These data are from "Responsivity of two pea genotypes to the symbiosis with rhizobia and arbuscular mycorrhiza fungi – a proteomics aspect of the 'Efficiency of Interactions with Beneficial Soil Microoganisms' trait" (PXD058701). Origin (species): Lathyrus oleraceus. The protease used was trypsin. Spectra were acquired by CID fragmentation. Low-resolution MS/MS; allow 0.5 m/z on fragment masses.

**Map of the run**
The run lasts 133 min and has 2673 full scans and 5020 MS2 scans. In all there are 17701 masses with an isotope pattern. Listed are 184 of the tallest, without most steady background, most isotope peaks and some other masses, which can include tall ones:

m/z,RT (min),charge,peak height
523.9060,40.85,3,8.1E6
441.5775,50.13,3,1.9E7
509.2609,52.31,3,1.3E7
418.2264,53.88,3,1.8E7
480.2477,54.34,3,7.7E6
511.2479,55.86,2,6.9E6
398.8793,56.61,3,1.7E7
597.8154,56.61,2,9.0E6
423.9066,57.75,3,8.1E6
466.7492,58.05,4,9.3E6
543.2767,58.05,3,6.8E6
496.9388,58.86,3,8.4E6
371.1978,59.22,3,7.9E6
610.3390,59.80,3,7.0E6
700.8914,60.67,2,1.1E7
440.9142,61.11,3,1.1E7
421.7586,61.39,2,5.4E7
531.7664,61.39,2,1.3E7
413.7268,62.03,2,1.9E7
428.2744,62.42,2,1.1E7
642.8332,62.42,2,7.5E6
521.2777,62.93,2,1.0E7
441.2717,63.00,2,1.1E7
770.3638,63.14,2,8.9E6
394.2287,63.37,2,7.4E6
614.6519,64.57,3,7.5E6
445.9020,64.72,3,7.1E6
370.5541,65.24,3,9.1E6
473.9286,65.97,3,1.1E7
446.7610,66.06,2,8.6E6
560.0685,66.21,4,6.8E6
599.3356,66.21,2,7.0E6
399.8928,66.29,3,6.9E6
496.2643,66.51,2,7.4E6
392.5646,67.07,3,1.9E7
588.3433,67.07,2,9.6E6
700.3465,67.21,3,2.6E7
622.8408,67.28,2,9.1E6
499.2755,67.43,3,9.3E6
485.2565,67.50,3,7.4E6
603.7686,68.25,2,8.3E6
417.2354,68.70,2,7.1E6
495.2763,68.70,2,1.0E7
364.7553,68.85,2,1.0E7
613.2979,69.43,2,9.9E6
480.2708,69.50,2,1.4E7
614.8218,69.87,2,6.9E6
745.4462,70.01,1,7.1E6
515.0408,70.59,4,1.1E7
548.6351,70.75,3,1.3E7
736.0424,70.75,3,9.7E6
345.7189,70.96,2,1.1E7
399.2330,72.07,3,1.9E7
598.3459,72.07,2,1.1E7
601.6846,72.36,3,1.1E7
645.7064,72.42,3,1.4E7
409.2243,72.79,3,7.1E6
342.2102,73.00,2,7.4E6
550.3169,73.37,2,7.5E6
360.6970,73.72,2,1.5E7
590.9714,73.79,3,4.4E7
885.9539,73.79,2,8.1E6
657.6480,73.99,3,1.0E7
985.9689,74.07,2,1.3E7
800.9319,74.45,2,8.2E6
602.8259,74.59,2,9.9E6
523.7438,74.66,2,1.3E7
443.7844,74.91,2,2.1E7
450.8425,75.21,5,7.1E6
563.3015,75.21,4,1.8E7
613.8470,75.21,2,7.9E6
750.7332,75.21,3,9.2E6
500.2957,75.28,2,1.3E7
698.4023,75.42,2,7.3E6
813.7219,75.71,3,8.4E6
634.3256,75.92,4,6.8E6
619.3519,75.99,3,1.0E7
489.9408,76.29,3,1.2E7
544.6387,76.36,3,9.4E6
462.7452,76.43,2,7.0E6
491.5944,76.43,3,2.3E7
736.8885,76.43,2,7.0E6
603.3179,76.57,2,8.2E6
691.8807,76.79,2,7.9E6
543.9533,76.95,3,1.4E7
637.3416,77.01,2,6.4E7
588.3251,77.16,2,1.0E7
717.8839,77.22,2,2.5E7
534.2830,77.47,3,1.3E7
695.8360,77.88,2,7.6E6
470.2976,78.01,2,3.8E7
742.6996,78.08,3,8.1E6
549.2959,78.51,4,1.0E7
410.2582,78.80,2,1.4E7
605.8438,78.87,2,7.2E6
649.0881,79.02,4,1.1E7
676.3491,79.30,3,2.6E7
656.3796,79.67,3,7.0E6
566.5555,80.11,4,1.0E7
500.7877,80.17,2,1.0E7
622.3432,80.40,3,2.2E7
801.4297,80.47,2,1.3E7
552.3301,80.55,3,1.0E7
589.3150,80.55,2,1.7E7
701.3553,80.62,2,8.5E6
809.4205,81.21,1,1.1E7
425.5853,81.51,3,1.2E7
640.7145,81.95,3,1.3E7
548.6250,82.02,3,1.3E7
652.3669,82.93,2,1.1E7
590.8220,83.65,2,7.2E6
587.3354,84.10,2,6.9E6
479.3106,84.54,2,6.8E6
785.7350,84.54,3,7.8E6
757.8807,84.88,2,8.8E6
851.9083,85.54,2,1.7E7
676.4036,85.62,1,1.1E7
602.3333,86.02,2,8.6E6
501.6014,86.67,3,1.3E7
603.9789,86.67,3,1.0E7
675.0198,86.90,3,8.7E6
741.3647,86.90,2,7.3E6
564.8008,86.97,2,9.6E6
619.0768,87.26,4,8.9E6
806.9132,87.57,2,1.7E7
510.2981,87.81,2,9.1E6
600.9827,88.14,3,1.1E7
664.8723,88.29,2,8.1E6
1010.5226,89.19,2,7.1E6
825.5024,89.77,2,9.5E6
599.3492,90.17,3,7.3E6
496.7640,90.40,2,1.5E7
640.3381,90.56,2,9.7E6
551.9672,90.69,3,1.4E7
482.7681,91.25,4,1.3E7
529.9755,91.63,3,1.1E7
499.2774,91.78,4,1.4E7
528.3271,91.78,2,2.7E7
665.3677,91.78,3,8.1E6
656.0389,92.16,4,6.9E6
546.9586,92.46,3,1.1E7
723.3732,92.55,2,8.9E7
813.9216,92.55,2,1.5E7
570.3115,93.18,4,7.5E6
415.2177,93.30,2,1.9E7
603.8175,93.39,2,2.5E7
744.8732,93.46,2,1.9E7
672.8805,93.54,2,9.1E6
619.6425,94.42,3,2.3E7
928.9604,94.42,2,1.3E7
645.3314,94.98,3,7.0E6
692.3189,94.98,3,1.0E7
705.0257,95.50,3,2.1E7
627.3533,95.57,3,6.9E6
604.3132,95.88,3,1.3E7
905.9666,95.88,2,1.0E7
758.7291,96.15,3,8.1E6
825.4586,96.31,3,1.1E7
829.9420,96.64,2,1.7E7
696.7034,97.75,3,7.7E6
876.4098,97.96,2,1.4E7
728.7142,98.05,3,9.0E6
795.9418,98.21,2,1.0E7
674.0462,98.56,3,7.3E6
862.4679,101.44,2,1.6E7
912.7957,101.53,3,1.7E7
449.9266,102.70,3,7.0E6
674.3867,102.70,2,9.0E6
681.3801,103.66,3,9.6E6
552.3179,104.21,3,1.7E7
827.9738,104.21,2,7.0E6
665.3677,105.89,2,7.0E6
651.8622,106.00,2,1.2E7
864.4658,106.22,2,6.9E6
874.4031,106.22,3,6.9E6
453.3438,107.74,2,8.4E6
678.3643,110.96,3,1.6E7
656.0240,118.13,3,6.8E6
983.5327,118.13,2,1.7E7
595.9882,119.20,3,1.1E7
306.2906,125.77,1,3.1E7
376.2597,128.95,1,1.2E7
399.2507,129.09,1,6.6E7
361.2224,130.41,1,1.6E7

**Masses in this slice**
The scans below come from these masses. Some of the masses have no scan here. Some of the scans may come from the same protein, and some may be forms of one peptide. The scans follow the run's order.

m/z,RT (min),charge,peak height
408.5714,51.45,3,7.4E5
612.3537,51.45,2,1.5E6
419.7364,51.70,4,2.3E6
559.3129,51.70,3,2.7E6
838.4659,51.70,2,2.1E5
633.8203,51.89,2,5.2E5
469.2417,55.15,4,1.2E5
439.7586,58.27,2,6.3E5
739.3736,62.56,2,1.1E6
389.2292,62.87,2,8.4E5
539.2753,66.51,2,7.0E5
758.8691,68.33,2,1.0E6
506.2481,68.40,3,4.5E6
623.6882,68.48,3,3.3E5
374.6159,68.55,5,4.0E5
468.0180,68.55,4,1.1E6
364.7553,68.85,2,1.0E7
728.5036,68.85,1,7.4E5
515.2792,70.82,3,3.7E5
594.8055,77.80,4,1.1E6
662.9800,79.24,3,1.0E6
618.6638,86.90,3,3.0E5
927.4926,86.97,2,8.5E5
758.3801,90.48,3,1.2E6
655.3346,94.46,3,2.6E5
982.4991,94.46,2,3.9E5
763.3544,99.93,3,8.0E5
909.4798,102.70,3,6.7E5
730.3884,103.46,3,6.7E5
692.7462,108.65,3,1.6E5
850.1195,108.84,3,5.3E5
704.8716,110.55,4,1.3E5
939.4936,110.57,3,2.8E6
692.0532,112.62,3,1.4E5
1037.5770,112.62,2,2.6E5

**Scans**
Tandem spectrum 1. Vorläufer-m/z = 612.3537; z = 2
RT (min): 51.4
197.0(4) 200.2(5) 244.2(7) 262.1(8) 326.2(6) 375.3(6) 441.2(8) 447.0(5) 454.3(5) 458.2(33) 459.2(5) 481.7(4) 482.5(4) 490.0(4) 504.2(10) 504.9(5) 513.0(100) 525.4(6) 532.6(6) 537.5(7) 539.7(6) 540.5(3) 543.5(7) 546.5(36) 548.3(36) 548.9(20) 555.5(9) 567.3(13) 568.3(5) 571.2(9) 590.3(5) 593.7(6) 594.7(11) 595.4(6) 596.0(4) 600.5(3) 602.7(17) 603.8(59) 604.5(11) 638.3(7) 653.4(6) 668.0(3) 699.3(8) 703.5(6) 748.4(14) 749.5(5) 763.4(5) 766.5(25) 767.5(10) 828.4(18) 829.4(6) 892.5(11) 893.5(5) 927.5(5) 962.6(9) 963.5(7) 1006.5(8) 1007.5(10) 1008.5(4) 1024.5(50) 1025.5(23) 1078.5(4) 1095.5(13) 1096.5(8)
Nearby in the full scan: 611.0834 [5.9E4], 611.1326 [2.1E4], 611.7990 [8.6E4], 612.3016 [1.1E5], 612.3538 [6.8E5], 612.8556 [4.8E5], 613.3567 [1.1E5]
Possible peptides: {"KAPVEKIPVEN": "confident, 99%"}
From: Early noduline 7 (ENOD7, Q43620)
Peak assignments:
513.0 → y9++
603.8 → precursor-H2O++
1024.5 → y9
546.5 → b10++
548.3 → y10++
458.2 → y4
766.5 → b7
1025.5 → y9 iso1
828.4 → y7
748.4 → b7-H2O
1095.5 → y10
767.5 → b7 iso1
1007.5 → y9-NH3
571.2 → y5
962.6 → b9
699.3 → y6
1006.5 → y9-H2O
1096.5 → y10 iso1
441.2 → y4-NH3
262.1 → y2
244.2 → y2-H2O
829.4 → y7 iso1
653.4 → b6
525.4 → b5
200.2 → b2
927.5 → y8
459.2 → y4 iso1
1078.5 → y10-NH3
1008.5 → y9-NH3 iso1

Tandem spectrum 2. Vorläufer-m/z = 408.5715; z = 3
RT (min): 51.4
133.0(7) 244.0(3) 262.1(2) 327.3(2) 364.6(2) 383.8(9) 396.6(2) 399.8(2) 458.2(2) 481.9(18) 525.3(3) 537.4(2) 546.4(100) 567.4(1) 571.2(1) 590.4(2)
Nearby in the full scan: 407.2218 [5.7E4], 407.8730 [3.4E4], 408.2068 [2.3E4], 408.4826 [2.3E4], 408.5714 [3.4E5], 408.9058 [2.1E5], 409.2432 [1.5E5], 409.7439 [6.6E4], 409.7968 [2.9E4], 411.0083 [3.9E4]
Same neutral mass as scan 1, in a different charge state and at about the same time. Shared peaks include scan 1's b5, b10++, y2 and y4.
Possible peptides: {"KAPVEKIPVEN": "confident, 99%"}
From: Early noduline 7 (ENOD7, Q43620)
Peak assignments:
546.4 → b10++
481.9 → b9++
383.8 → b7++
133.0 → y1
525.3 → b5
244.0 → y2-H2O
458.2 → y4
537.4 → b10-H2O++
262.1 → y2

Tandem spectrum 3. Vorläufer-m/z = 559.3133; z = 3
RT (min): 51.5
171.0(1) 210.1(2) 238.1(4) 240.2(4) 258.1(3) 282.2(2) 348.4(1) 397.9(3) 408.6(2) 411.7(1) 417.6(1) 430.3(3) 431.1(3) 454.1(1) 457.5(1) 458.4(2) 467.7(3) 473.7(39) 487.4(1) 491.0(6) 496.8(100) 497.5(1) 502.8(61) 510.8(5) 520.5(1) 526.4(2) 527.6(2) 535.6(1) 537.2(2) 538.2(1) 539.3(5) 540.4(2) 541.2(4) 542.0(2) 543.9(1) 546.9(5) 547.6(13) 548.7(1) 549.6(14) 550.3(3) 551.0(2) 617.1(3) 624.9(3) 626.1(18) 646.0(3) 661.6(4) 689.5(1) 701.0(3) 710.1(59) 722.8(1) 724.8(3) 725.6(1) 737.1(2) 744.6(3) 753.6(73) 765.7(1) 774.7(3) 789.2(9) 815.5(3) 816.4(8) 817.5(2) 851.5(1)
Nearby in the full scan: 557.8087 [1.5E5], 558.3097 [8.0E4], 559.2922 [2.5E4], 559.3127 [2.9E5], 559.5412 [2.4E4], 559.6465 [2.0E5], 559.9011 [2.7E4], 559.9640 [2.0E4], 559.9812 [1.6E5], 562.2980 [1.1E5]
Possible peptides: {"VASPAQAQEVHAALRK": "confident, 99%"}
From: Triose-phosphate isomerase (KIW84_057850, A0A9D5ANH2)
Peak assignments:
753.6 → y14++
502.8 → y14+++
710.1 → y13++
473.7 → y13+++
626.1 → y11++
789.2 → y15++
661.6 → y12++
240.2 → b3-H2O
258.1 → b3
397.9 → y7++

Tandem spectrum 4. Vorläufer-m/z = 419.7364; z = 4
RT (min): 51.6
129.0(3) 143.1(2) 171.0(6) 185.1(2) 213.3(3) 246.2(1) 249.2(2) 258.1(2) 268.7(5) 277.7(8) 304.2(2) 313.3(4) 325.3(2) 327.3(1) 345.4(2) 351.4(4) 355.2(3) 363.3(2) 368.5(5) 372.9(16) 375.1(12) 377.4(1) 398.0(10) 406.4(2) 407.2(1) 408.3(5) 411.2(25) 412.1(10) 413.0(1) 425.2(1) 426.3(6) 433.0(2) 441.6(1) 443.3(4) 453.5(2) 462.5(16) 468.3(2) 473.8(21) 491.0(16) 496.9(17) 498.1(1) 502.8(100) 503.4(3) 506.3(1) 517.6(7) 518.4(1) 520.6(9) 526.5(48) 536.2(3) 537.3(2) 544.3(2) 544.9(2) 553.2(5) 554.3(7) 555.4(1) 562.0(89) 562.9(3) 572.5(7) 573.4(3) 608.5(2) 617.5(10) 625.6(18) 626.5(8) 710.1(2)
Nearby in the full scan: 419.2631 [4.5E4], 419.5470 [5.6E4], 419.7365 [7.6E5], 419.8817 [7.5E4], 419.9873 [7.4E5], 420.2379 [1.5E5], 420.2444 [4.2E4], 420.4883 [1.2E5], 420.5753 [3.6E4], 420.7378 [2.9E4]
The same neutral mass as scan 3, at another charge and at about the same time. Shared peaks include scan 3's y7++, y13++, y13+++ and y14+++.
Possible peptides: {"VASPAQAQEVHAALRK": "confident, 99%"}
From: Triose-phosphate isomerase (KIW84_057850, A0A9D5ANH2)
Peak assignments:
502.8 → y14+++
562.0 → y10++
526.5 → y9++
473.8 → y13+++
462.5 → y8++
375.1 → y10+++
398.0 → y7++
277.7 → b6++
554.3 → b6
171.0 → b2
426.3 → b5
408.3 → b5-H2O
536.2 → b6-H2O
355.2 → b4
710.1 → y13++
537.3 → b6-H2O iso1
555.4 → b6 iso1

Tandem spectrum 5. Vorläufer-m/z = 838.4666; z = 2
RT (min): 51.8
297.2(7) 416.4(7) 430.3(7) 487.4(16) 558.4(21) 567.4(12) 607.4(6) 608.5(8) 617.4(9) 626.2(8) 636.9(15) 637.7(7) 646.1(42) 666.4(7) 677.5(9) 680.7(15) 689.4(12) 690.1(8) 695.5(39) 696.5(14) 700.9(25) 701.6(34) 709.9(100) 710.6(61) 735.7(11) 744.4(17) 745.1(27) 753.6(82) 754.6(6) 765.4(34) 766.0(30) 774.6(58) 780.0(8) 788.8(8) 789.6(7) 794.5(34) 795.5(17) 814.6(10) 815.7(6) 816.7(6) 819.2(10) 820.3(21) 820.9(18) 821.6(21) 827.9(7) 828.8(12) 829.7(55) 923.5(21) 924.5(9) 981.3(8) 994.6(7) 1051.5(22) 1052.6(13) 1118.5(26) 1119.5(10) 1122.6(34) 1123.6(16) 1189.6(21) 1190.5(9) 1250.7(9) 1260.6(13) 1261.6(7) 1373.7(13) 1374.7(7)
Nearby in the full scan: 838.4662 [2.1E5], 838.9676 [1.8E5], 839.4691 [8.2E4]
The same neutral mass as scan 3, in a different charge state and at about the same time. Shared peaks include that scan's y13++, y14++ and y15++.
Possible peptides: {"VASPAQAQEVHAALRK": "confident, 99%"}
From: Triose-phosphate isomerase (KIW84_057850, A0A9D5ANH2)
Peak assignments:
709.9 → y13++
753.6 → y14++
829.7 → precursor-H2O++
695.5 → y6
765.4 → b15++
1122.6 → y10
794.5 → y7
1118.5 → b11
700.9 → y13-H2O++
1051.5 → y9
923.5 → y8
1189.6 → b12
558.4 → y5
744.4 → y14-H2O++
795.5 → y7 iso1
487.4 → y4
1123.6 → y10 iso1
696.5 → y6 iso1
1052.6 → y9 iso1
1373.7 → b14
1260.6 → b13
1119.5 → b11 iso1
924.5 → y8 iso1
1190.5 → b12 iso1
1250.7 → y11
677.5 → y6-H2O
780.0 → y15-H2O++
981.3 → b10
788.8 → y15++
608.5 → b7-NH3
1374.7 → b14 iso1
416.4 → y3
1261.6 → b13 iso1
607.4 → b7-H2O

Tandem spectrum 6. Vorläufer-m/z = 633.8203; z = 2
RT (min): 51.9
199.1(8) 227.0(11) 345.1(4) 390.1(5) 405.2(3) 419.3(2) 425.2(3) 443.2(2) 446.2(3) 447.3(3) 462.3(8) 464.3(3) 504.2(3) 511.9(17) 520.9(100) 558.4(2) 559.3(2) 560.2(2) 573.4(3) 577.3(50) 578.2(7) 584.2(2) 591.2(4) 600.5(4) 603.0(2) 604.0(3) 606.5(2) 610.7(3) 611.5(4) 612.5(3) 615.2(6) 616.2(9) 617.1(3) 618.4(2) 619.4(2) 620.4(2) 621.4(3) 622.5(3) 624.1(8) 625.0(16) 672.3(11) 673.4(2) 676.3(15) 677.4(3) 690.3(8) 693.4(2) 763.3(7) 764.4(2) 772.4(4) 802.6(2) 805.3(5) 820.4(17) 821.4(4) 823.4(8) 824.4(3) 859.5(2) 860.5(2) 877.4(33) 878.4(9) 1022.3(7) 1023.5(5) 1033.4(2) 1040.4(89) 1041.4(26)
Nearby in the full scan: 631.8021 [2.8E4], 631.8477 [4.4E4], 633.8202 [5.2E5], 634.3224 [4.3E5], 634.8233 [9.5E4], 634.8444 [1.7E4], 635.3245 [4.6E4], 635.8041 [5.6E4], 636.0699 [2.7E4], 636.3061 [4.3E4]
Possible peptides: {"IIYGGSVN(deam)GGNSK": "confident, 99%"}
From: Triose-phosphate isomerase (KIW84_057850, A0A9D5ANH2)
Peak assignments:
520.9 → y11++
1040.4 → y11
577.3 → y6
877.4 → y10
1041.4 → y11 iso1
511.9 → y11-H2O++
820.4 → y9
625.0 → precursor-H2O++
676.3 → y7
227.0 → b2
672.3 → b7-H2O
878.4 → y10 iso1
199.1 → a2
690.3 → b7
462.3 → y5
578.2 → y6 iso1
763.3 → y8
1022.3 → y11-H2O
805.3 → b8
390.1 → b3
591.2 → b6
821.4 → y9 iso1
573.4 → b6-H2O
504.2 → b5
677.4 → y7 iso1
447.3 → b4
405.2 → y4
1033.4 → b11
559.3 → y6-H2O
673.4 → b7-H2O iso1
764.4 → y8 iso1

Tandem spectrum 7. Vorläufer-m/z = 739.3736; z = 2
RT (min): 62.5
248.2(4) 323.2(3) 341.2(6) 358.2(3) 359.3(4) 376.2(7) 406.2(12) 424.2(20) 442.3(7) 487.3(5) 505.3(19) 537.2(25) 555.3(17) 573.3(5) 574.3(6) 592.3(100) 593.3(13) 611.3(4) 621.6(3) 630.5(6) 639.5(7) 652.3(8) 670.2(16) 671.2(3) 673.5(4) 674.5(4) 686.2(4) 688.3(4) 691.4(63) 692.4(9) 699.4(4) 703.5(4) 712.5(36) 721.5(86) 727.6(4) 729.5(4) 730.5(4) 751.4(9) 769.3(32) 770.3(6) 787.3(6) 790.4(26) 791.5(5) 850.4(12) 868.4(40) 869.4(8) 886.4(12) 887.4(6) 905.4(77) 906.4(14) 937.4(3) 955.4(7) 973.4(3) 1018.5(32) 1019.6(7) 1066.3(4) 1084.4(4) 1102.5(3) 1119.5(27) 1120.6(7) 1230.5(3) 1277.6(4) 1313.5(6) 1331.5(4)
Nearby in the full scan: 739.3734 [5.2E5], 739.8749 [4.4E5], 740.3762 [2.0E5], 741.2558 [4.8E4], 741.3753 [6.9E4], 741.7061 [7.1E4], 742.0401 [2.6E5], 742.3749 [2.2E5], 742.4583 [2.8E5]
Possible peptides: {"EAGTTLDVVSEQTK": "confident, 99%"}
From: Triose-phosphate isomerase (KIW84_057850, A0A9D5ANH2)
Peak assignments:
592.3 → y5
905.4 → y8
691.4 → y6
868.4 → b9-H2O
1018.5 → y9
769.3 → b8-H2O
1119.5 → y10
790.4 → y7
505.3 → y4
555.3 → b6-H2O
670.2 → b7-H2O
906.4 → y8 iso1
593.3 → y5 iso1
886.4 → b9
692.4 → y6 iso1
869.4 → b9-H2O iso1
376.2 → y3
442.3 → b5-H2O
639.5 → y12++
1019.6 → y9 iso1
1120.6 → y10 iso1
955.4 → b10-H2O
574.3 → y5-H2O
787.3 → b8
341.2 → b4-H2O
770.3 → b8-H2O iso1
573.3 → b6
791.5 → y7 iso1
487.3 → y4-H2O
730.5 → precursor-H2O++
688.3 → b7
1277.6 → y12
1084.4 → b11-H2O
248.2 → y2
358.2 → y3-H2O
973.4 → b10
1230.5 → b12
671.2 → b7-H2O iso1
1102.5 → b11

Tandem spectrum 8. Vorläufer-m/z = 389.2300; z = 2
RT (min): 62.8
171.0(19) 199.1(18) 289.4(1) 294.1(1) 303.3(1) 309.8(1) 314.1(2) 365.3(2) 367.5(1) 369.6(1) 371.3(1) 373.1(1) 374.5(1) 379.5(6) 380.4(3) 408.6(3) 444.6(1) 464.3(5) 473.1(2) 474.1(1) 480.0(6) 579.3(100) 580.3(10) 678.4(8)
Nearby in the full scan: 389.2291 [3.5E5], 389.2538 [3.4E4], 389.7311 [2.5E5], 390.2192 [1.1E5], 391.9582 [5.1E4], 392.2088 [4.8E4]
Possible peptides: {"VVDVAFK": "confident, 99%"}
From: ATP synthase subunit d, mitochondrial (KIW84_065019, A0A9D4WBT4)
Peak assignments:
579.3 → y5
171.0 → a2
199.1 → b2
580.3 → y5 iso1
678.4 → y6
464.3 → y4
365.3 → y3
314.1 → b3

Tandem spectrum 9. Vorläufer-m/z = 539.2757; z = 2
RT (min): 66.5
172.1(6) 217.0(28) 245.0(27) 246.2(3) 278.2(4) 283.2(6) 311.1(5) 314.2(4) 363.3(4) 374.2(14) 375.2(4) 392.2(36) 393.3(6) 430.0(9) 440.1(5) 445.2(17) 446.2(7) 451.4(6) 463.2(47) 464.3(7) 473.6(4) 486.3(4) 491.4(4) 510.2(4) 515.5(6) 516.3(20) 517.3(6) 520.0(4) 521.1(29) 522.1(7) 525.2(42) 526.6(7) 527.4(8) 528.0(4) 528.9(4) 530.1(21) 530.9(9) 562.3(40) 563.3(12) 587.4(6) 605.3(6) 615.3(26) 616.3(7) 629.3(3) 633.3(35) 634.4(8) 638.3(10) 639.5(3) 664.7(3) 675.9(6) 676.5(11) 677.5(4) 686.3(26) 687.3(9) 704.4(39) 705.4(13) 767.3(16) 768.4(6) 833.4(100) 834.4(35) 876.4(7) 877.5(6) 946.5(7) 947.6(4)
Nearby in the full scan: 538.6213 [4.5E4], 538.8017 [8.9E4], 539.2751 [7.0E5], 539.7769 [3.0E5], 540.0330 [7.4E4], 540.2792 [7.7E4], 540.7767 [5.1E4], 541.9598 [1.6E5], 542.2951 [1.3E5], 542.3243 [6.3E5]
Possible peptides: {"MLEAAVANMK": "confident, 99%"}
From: Enoyl reductase (ER) domain-containing protein (KIW84_010680, A0A9D5BDX4)
Peak assignments:
833.4 → y8
463.2 → y4
562.3 → y5
704.4 → y7
392.2 → y3
834.4 → y8 iso1
633.3 → y6
217.0 → a2
245.0 → b2
615.3 → b6
686.3 → b7
530.1 → precursor-H2O++
516.3 → b5
445.2 → b4
374.2 → b3
705.4 → y7 iso1
563.3 → y5 iso1
634.4 → y6 iso1
464.3 → y4 iso1
946.5 → y9
517.3 → b5 iso1
393.3 → y3 iso1
947.6 → y9 iso1
278.2 → y2

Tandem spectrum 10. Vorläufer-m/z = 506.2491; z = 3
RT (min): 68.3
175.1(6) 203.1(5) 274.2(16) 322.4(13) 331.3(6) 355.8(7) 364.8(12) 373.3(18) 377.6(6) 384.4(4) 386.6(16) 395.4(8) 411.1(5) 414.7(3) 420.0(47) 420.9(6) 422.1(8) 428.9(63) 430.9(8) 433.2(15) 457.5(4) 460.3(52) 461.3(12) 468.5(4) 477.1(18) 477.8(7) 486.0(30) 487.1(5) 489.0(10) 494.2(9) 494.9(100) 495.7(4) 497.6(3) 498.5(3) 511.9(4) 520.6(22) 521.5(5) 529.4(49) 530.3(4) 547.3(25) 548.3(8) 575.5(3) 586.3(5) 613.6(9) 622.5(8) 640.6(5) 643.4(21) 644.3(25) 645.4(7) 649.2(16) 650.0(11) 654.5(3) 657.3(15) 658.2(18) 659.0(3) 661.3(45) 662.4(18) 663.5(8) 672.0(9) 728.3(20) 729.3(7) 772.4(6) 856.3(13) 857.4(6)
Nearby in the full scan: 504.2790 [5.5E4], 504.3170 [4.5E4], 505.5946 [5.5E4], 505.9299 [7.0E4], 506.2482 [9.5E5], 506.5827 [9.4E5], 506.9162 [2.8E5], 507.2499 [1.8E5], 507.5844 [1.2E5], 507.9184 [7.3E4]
Possible peptides: {"SDFHVAAQNSWVR": "confident, 99%"}
From: Triose-phosphate isomerase (KIW84_057850, A0A9D5ANH2)
Peak assignments:
428.9 → b8++
460.3 → y3
529.4 → b10++
420.0 → b8-H2O++
661.3 → y5
486.0 → b9++
547.3 → y4
644.3 → y5-NH3
643.4 → y5-H2O
728.3 → b7
658.2 → y11++
662.4 → y5 iso1
274.2 → y2
657.3 → b6
856.3 → b8
461.3 → y3 iso1
364.8 → b7++
672.0 → b12++
622.5 → b11++
395.4 → y6++
430.9 → y7++
548.3 → y4 iso1
729.3 → b7 iso1
645.4 → y5-NH3 iso1
331.3 → y5++
772.4 → y6-NH3
857.4 → b8 iso1
586.3 → b5
203.1 → b2

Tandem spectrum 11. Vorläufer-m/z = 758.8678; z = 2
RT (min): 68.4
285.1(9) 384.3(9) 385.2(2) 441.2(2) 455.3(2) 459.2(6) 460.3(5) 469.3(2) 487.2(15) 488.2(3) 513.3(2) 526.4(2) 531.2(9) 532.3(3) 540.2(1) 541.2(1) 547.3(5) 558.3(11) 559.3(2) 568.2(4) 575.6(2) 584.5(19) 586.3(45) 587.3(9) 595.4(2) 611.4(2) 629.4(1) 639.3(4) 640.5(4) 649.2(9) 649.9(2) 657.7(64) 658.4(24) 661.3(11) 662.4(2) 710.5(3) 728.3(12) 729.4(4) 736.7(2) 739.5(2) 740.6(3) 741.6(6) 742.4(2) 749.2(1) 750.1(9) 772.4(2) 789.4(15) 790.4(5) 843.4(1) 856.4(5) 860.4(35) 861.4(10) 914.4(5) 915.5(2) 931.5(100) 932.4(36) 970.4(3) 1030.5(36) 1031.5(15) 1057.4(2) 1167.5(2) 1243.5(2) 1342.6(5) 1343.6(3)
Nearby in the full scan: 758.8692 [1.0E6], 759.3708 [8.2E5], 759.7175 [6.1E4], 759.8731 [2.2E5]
The same neutral mass as scan 10, in a different charge state and at about the same time. Shared peaks include that scan's b5, b7, b8, y3, y4, y5 and y11++.
Possible peptides: {"SDFHVAAQNSWVR": "confident, 99%"}
From: Triose-phosphate isomerase (KIW84_057850, A0A9D5ANH2)
Peak assignments:
931.5 → y8
657.7 → y11++
586.3 → b5
1030.5 → y9
932.4 → y8 iso1
860.4 → y7
584.5 → y10++
789.4 → y6
487.2 → b4
1031.5 → y9 iso1
728.3 → b7
558.3 → a5
661.3 → y5
861.4 → y7 iso1
750.1 → precursor-H2O++
587.3 → b5 iso1
459.2 → a4
790.4 → y6 iso1
856.4 → b8
547.3 → y4
1342.6 → b12
914.4 → y8-NH3
460.3 → y3
568.2 → b5-H2O
729.4 → b7 iso1
639.3 → b6-H2O
970.4 → b9
710.5 → b7-H2O
1343.6 → b12 iso1
488.2 → b4 iso1
1057.4 → b10
662.4 → y5 iso1
772.4 → y6-NH3
469.3 → b4-H2O
915.5 → y8-NH3 iso1
1243.5 → b11

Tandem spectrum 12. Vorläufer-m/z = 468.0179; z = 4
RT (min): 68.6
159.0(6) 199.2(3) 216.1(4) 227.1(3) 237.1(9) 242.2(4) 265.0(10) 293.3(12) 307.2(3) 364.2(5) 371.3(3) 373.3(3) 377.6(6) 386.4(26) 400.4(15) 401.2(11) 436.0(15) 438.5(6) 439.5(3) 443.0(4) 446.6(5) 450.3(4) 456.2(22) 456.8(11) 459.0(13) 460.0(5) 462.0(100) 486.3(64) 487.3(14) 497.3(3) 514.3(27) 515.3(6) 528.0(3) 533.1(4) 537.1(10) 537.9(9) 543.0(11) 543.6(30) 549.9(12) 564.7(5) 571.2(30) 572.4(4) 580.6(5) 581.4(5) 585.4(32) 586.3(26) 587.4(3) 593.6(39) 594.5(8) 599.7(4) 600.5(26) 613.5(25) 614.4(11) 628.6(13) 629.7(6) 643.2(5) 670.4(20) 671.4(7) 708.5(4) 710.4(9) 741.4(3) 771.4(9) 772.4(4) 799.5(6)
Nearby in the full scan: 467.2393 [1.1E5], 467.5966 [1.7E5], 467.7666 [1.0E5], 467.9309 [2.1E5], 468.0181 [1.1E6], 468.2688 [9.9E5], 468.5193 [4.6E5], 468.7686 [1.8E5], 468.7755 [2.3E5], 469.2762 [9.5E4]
Possible peptides: {"IKEDVRPIFWANRPK": "confident, 99%"}
From: Methylenetetrahydrofolate reductase (KIW84_063214, A0A9D5A4J3)
Peak assignments:
462.0 → y11+++
486.3 → b4
585.4 → y5 or b5
543.6 → y13+++
514.3 → y4
386.4 → y6++
400.4 → y3
487.3 → b4 iso1
549.9 → b9++
293.3 → b5++ or y5++
771.4 → y6
515.3 → y4 iso1
159.0 → imm. W
772.4 → y6 iso1
242.2 → b2
497.3 → y4-NH3
371.3 → b3
741.4 → b6

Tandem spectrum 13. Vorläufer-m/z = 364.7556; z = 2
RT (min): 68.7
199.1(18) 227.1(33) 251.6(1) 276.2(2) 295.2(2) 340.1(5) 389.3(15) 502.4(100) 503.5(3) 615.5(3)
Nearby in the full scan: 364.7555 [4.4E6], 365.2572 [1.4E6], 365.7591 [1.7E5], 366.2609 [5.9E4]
Possible peptides: {"LLKIGGK": "fairly confident, 85%"}
From: MPBQ/MBSQ family SAM-binding methyltransferase profile domain-containing protein (KIW84_063557, A0A9D4WBK0)
Peak assignments:
502.4 → y5
227.1 → b2
199.1 → a2
503.5 → y5 iso1
615.5 → y6

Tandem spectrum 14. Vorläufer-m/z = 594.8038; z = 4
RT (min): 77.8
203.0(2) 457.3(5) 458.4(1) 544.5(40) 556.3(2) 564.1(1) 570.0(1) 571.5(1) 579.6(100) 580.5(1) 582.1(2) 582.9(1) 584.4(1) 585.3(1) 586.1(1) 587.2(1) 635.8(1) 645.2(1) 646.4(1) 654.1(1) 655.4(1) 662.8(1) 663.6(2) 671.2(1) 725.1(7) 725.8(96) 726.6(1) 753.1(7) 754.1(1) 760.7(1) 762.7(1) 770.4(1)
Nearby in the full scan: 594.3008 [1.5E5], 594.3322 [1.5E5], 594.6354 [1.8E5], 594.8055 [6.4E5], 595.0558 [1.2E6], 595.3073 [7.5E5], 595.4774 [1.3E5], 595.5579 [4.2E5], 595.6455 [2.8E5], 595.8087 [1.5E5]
Possible peptides: unknown

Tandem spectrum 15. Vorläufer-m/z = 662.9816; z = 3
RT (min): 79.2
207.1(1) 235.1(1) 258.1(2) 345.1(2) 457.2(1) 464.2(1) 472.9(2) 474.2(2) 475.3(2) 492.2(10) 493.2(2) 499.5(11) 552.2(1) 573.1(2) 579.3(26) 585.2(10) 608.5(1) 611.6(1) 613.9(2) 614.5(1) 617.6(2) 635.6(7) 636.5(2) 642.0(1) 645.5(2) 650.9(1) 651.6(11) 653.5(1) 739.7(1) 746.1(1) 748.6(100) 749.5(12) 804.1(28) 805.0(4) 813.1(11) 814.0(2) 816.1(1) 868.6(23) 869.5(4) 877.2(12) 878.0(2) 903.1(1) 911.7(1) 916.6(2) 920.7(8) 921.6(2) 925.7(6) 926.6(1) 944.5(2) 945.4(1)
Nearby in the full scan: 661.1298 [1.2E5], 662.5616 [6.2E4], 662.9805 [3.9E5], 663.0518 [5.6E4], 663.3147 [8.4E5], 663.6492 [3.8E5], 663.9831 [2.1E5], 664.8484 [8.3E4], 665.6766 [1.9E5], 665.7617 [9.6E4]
Possible peptides: {"FSQEPEPIDWEYYRK": "fairly confident, 90%"}
From: ATP synthase subunit d, mitochondrial (KIW84_065019, A0A9D4WBT4)
Peak assignments:
748.6 → y11++
804.1 → y12-H2O++
579.3 → y13-H2O+++ or y13-NH3+++
877.2 → y13++
499.5 → y11+++
813.1 → y12++
492.2 → b4
585.2 → y13+++
920.7 → y14++ or b14++
635.6 → y9++
472.9 → y6++
345.1 → b3-H2O
493.2 → b4 iso1

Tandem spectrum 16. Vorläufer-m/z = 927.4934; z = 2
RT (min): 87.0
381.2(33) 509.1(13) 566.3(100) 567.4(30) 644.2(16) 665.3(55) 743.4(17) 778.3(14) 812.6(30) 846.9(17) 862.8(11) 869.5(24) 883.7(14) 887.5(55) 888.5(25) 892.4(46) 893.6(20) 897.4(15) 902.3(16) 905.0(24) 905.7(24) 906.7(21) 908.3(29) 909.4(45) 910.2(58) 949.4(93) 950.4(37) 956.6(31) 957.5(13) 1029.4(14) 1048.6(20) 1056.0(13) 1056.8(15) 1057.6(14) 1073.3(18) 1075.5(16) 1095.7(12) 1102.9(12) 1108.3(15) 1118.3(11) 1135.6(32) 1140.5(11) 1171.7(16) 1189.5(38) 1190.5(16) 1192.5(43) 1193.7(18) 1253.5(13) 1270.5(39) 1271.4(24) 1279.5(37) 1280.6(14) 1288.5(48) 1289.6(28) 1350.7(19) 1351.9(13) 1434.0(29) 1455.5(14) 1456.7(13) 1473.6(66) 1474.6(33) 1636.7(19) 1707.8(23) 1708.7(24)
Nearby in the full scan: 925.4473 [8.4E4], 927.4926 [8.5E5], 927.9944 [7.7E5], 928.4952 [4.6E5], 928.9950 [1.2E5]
Possible peptides: {"VFVSAASGSVGNIVGQYAK": "confident, 99%"}
From: Enoyl reductase (ER) domain-containing protein (KIW84_010680, A0A9D5BDX4)
Peak assignments:
566.3 → y5
949.4 → y9
1473.6 → b16
665.3 → y6
1288.5 → b14
892.4 → y8
1192.5 → y12
1189.5 → b13
1279.5 → y13
950.4 → y9 iso1
381.2 → y3
1474.6 → b16 iso1
1135.6 → y11
567.4 → y5 iso1
1289.6 → b14 iso1
1708.7 → b18 iso1
1707.8 → b18
1048.6 → y10
1636.7 → b17
1350.7 → y14
1190.5 → b13 iso1
644.2 → b7-H2O
1280.6 → y13 iso1
778.3 → y7
509.1 → y4
1351.9 → y14 iso1

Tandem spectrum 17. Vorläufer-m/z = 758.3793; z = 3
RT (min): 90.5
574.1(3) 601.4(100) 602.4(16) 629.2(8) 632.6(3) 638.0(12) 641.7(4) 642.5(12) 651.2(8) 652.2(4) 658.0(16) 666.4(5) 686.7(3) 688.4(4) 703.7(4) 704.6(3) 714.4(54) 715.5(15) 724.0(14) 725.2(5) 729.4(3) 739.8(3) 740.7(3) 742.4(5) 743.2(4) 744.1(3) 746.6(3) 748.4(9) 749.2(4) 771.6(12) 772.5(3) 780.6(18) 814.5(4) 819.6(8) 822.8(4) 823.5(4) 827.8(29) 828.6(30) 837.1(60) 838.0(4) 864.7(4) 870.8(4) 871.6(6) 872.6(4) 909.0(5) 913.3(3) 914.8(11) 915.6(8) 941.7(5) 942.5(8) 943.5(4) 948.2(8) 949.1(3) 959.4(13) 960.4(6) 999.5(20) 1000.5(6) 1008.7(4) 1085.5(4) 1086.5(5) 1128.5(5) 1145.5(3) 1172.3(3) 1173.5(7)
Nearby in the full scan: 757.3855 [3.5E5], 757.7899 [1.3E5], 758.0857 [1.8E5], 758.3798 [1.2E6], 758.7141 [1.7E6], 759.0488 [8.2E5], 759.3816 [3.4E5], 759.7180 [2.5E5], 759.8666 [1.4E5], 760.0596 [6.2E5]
Possible peptides: no reliable match

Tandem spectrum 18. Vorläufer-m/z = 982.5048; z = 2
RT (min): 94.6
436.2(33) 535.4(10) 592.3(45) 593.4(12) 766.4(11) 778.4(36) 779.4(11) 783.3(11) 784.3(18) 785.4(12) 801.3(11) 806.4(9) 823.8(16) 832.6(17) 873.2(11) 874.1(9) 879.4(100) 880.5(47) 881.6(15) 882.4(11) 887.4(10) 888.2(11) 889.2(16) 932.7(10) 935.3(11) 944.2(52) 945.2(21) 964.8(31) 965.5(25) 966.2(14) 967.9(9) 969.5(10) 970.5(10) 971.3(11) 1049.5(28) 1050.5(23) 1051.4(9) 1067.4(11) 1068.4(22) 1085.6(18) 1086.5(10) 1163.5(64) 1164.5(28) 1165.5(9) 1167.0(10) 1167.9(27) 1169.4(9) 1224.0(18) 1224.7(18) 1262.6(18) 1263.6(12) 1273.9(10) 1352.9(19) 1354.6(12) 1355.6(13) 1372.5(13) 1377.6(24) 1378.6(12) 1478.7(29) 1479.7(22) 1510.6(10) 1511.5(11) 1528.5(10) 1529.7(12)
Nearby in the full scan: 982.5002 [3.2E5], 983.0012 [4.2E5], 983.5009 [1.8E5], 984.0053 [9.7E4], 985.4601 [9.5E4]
Possible peptides: {"SNVGQTDVNAVTWGVFAAK": "fairly confident, 90%"}
From: Methylenetetrahydrofolate reductase (KIW84_063214, A0A9D5A4J3)
Peak assignments:
879.4 → y8
1163.5 → y11
880.5 → y8 iso1
592.3 → y6
778.4 → y7
436.2 → y4
1478.7 → y14
1164.5 → y11 iso1
1049.5 → y10
1377.6 → y13
1050.5 → y10 iso1
1479.7 → y14 iso1
1068.4 → b11-NH3
1085.6 → b11
1262.6 → y12
784.3 → b8-NH3
832.6 → y16++
1372.5 → b13
1355.6 → b13-NH3
1263.6 → y12 iso1
1378.6 → y13 iso1
593.4 → y6 iso1
1354.6 → b13-H2O
1529.7 → b15 iso1
779.4 → y7 iso1
801.3 → b8
1067.4 → b11-H2O
783.3 → b8-H2O
1086.5 → b11 iso1
1528.5 → b15
535.4 → y5

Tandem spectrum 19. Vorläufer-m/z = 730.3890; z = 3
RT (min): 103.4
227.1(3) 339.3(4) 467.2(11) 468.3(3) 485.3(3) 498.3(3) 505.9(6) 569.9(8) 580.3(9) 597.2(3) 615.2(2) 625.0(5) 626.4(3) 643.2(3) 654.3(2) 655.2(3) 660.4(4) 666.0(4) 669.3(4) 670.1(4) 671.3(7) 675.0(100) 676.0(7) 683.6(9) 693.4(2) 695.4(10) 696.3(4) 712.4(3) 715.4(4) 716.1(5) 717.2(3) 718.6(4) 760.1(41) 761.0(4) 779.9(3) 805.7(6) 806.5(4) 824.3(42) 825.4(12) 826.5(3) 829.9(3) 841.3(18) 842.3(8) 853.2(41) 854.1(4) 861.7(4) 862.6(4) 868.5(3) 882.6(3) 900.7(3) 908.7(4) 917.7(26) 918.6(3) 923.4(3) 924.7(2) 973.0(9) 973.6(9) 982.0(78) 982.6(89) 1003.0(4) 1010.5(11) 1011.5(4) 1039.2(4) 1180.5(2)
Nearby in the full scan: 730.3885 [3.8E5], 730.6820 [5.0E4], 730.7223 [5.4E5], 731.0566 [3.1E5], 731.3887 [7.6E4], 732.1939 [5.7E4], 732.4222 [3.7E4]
Possible peptides: {"LIEEWAVPLKSVEDIYER": "confident, 99%"}
From: Methylenetetrahydrofolate reductase (KIW84_063214, A0A9D5A4J3)
Peak assignments:
675.0 → y11++
982.0 → y16++
824.3 → y6
853.2 → y14++
760.1 → y13++
917.7 → y15++
841.3 → b7
825.4 → y6 iso1
467.2 → y3
1010.5 → y8
695.4 → y5
683.6 → b12++
973.0 → y16-H2O++
580.3 → y4
842.3 → b7 iso1
569.9 → y9++
671.3 → b5
696.3 → y5 iso1
1011.5 → y8 iso1
227.1 → b2
485.3 → b4
626.4 → y10++
468.3 → y3 iso1
923.4 → y7

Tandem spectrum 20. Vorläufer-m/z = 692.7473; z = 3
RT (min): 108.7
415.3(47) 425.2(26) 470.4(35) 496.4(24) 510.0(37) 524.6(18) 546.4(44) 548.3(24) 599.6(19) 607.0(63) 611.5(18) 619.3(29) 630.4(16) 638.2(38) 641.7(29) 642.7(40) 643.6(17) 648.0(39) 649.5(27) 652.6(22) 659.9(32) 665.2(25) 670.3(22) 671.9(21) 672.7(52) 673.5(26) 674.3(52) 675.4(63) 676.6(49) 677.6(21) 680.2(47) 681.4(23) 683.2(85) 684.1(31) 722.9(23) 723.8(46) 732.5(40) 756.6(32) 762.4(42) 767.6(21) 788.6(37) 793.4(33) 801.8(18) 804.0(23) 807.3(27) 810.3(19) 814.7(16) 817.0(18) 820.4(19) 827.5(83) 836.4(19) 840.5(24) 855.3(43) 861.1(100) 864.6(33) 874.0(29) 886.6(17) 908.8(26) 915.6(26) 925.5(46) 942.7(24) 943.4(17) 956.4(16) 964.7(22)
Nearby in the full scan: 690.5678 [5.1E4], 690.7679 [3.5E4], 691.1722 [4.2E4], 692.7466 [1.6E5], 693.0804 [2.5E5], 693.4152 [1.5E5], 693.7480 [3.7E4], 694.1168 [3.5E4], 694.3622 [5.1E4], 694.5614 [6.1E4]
Possible peptides: {"ILKPDLIAPGVNILAGWTGK": "confident, 99%"}
From: Subtilisin-like protease SBT1.7 (KIW84_051385, A0A9D4WNZ7)
Peak assignments:
607.0 → y12++
925.5 → y18++
642.7 → y13++
732.5 → y7
510.0 → b10++
793.4 → b7 or b16++
864.6 → b8
619.3 → y6
548.3 → y5
886.6 → b17++

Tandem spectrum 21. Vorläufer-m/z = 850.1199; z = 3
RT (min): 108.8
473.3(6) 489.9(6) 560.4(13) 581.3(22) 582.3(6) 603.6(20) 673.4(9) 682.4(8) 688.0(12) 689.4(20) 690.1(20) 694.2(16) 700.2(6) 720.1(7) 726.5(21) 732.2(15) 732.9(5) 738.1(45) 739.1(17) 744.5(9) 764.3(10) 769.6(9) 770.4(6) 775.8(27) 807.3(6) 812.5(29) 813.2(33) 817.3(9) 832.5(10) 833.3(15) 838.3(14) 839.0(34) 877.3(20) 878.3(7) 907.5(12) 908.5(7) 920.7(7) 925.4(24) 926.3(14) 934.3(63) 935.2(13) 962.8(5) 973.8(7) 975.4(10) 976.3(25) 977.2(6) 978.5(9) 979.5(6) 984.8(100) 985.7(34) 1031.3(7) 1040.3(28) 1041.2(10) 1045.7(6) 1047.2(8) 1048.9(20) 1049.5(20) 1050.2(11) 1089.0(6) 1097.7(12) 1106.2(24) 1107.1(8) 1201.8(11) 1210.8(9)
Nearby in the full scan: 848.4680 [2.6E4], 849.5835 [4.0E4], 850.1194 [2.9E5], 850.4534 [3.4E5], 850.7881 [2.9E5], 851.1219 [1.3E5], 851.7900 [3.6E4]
Possible peptides: {"(pyro)-QLLNETNEFVGDKVAYALSLGRK": "confident, 99%"}
From: Triose-phosphate isomerase (KIW84_057850, A0A9D5ANH2)
Peak assignments:
984.8 → y18++
934.3 → y17++
738.1 → y20+++
812.5 → y15++ or b15-H2O++
775.8 → y21+++
1106.2 → y20++
925.4 → b8
581.3 → b5
726.5 → y7-H2O
689.4 → y13++
1048.9 → y19++
603.6 → y11++
877.3 → y16++
926.3 → b8 iso1
560.4 → y5
907.5 → y8 or b8-H2O
1201.8 → b22++
673.4 → y6
744.5 → y7
978.5 → y9
682.4 → b6
979.5 → y9 iso1
473.3 → y4
489.9 → y9++
582.3 → b5 iso1

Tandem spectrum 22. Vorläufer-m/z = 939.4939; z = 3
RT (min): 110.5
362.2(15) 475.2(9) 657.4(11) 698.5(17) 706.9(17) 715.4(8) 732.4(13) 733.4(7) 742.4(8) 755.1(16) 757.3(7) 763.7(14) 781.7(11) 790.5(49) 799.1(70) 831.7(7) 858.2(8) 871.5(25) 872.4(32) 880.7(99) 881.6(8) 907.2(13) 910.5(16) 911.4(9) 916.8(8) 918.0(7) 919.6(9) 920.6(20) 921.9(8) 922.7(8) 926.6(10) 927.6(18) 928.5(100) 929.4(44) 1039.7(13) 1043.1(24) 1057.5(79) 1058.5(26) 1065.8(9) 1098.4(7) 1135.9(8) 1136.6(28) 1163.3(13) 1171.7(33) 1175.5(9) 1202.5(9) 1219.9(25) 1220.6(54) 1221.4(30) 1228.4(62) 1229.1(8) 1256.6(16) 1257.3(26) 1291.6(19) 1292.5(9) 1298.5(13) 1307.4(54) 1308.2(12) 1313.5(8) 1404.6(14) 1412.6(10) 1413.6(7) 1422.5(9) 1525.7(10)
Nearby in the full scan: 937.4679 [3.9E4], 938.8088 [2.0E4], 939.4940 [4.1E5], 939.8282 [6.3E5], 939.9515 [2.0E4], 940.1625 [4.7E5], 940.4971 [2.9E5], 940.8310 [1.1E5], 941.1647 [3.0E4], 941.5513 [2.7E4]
Possible peptides: {"AIADKVSNWDNVVLAYEPVWAIGTGK": "confident, 99%"}
From: Triose-phosphate isomerase (KIW84_057850, A0A9D5ANH2)
Peak assignments:
928.5 → y9
880.7 → b16++
1057.5 → y10
799.1 → b15++
1228.4 → b22++
1220.6 → y11
1307.4 → b24++
929.4 → y9 iso1
1171.7 → b21++
1221.4 → y11 iso1
1058.5 → y10 iso1
871.5 → b16-H2O++
1043.1 → b19++
1291.6 → y12
706.9 → b13++
1256.6 → b23++
910.5 → y9-H2O
362.2 → y4
763.7 → b14++
1404.6 → y13
732.4 → y7
657.4 → b12++ or a7
1412.6 → b13
1525.7 → b14
911.4 → y9-H2O iso1
1292.5 → y12 iso1
475.2 → y5
1135.9 → b20++
715.4 → y7-NH3
916.8 → y17++
1313.5 → b12
733.4 → y7 iso1
1413.6 → b13 iso1

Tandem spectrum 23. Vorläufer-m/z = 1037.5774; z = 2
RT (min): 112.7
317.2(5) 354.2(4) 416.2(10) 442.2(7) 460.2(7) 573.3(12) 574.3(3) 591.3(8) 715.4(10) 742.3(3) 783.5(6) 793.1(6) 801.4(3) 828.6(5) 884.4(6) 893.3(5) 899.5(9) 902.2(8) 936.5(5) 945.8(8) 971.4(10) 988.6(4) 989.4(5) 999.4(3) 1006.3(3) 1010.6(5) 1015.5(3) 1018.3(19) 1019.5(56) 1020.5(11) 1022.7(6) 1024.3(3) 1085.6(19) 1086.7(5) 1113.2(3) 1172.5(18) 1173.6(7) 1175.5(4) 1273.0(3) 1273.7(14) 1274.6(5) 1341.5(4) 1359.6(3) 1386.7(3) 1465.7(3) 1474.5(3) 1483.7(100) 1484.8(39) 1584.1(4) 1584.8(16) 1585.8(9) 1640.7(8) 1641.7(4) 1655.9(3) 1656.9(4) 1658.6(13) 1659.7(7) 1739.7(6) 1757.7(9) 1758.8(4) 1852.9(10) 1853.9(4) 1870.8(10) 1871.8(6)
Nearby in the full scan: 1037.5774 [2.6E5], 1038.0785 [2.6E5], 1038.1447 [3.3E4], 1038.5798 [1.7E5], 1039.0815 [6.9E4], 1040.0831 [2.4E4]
Possible peptides: {"AISFATPLTSGEAIDAIVIGK": "confident, 99%"}
From: Enoyl reductase (ER) domain-containing protein (KIW84_010680, A0A9D5BDX4)
Peak assignments:
1483.7 → y15
1484.8 → y15 iso1
1085.6 → y11
1018.3 → a11
1172.5 → y12
1584.8 → y16
1273.7 → y13
1658.6 → b17
573.3 → b6-H2O
715.4 → y7
1852.9 → b19-H2O
971.4 → b10-H2O
416.2 → y4
1870.8 → b19
1585.8 → y16 iso1
899.5 → y9
1757.7 → b18
591.3 → b6
945.8 → y19++
1640.7 → b17-H2O
1173.6 → y12 iso1
1659.7 → b17 iso1
1739.7 → b18-H2O
884.4 → b9-H2O
1010.6 → y10-H2O
1086.7 → y11 iso1
989.4 → b10
317.2 → y3
1274.6 → y13 iso1
1341.5 → b14-H2O
1175.5 → b12
1758.8 → b18 iso1
1853.9 → b19-H2O iso1
1656.9 → y17 iso1
1641.7 → b17-H2O iso1
1465.7 → y15-H2O
574.3 → b6-H2O iso1
1655.9 → y17
1474.5 → b15
801.4 → b8
742.3 → y15++
1386.7 → y14
1359.6 → b14

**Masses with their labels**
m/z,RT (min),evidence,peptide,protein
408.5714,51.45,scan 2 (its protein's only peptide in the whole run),KAPVEKIPVEN,ENOD7 (rests on one peptide)
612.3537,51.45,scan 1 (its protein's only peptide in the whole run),KAPVEKIPVEN,ENOD7 (rests on one peptide)
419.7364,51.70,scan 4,VASPAQAQEVHAALRK,Triose-phosphate isomerase (A0A9D5ANH2)
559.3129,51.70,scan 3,VASPAQAQEVHAALRK,Triose-phosphate isomerase (A0A9D5ANH2)
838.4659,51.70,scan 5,VASPAQAQEVHAALRK,Triose-phosphate isomerase (A0A9D5ANH2)
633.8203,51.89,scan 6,IIYGGSVN(deam)GGNSK,Triose-phosphate isomerase (A0A9D5ANH2)
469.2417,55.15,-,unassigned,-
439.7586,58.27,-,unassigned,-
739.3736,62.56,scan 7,EAGTTLDVVSEQTK,Triose-phosphate isomerase (A0A9D5ANH2)
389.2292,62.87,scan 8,VVDVAFK,"ATP synthase subunit d, mitochondrial (A0A9D4WBT4)"
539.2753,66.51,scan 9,MLEAAVANMK,Enoyl reductase (ER) domain-containing protein (A0A9D5BDX4)
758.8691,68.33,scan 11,SDFHVAAQNSWVR,Triose-phosphate isomerase (A0A9D5ANH2)
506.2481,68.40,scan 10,SDFHVAAQNSWVR,Triose-phosphate isomerase (A0A9D5ANH2)
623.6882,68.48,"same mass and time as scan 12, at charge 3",IKEDVRPIFWANRPK,Methylenetetrahydrofolate reductase (A0A9D5A4J3)
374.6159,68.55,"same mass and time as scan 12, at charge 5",IKEDVRPIFWANRPK,Methylenetetrahydrofolate reductase (A0A9D5A4J3)
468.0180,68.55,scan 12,IKEDVRPIFWANRPK,Methylenetetrahydrofolate reductase (A0A9D5A4J3)
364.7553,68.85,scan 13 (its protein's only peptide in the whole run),LLKIGGK,MPBQ/MBSQ family SAM-binding methyltransferase profile domain-containing protein (A0A9D4WBK0) (rests on one peptide)
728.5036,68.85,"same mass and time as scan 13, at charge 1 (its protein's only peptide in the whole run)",LLKIGGK,MPBQ/MBSQ family SAM-binding methyltransferase profile domain-containing protein (A0A9D4WBK0) (rests on one peptide)
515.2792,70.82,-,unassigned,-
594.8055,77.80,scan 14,unassigned,-
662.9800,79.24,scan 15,FSQEPEPIDWEYYRK,"ATP synthase subunit d, mitochondrial (A0A9D4WBT4)"
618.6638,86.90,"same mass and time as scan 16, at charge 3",VFVSAASGSVGNIVGQYAK,Enoyl reductase (ER) domain-containing protein (A0A9D5BDX4)
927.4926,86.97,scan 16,VFVSAASGSVGNIVGQYAK,Enoyl reductase (ER) domain-containing protein (A0A9D5BDX4)
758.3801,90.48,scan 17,unassigned,-
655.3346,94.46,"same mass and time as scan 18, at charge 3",SNVGQTDVNAVTWGVFAAK,Methylenetetrahydrofolate reductase (A0A9D5A4J3)
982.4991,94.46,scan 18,SNVGQTDVNAVTWGVFAAK,Methylenetetrahydrofolate reductase (A0A9D5A4J3)
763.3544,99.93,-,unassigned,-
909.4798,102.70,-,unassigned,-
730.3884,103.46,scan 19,LIEEWAVPLKSVEDIYER,Methylenetetrahydrofolate reductase (A0A9D5A4J3)
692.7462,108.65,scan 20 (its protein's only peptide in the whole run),ILKPDLIAPGVNILAGWTGK,Subtilisin-like protease SBT1.7 (A0A9D4WNZ7) (rests on one peptide)
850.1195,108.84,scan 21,(pyro)-QLLNETNEFVGDKVAYALSLGRK,Triose-phosphate isomerase (A0A9D5ANH2)
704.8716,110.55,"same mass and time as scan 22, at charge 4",AIADKVSNWDNVVLAYEPVWAIGTGK,Triose-phosphate isomerase (A0A9D5ANH2)
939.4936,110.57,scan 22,AIADKVSNWDNVVLAYEPVWAIGTGK,Triose-phosphate isomerase (A0A9D5ANH2)
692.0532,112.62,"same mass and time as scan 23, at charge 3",AISFATPLTSGEAIDAIVIGK,Enoyl reductase (ER) domain-containing protein (A0A9D5BDX4)
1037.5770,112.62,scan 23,AISFATPLTSGEAIDAIVIGK,Enoyl reductase (ER) domain-containing protein (A0A9D5BDX4)

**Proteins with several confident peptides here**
- Scans 3, 4, 5, 6, 7, 10, 11, 21 and 22: 6 peptides of Triose-phosphate isomerase (KIW84_057850, A0A9D5ANH2). These scans cover residues 58-70, 101-123, 136-191 and 207-219 of its 252 residues.
- Scans 8 and 15: 2 peptides of ATP synthase subunit d, mitochondrial (KIW84_065019, A0A9D4WBT4). These scans cover residues 8-14 and 55-69 of its 187 residues.
- Scans 9, 16 and 23: 3 peptides of Enoyl reductase (ER) domain-containing protein (KIW84_010680, A0A9D5BDX4). These scans cover residues 67-87, 160-178 and 238-247 of its 346 residues.
- Scans 12, 18 and 19: 3 peptides of Methylenetetrahydrofolate reductase (KIW84_063214, A0A9D5A4J3). These scans cover residues 324-338, 381-398 and 506-524 of its 595 residues.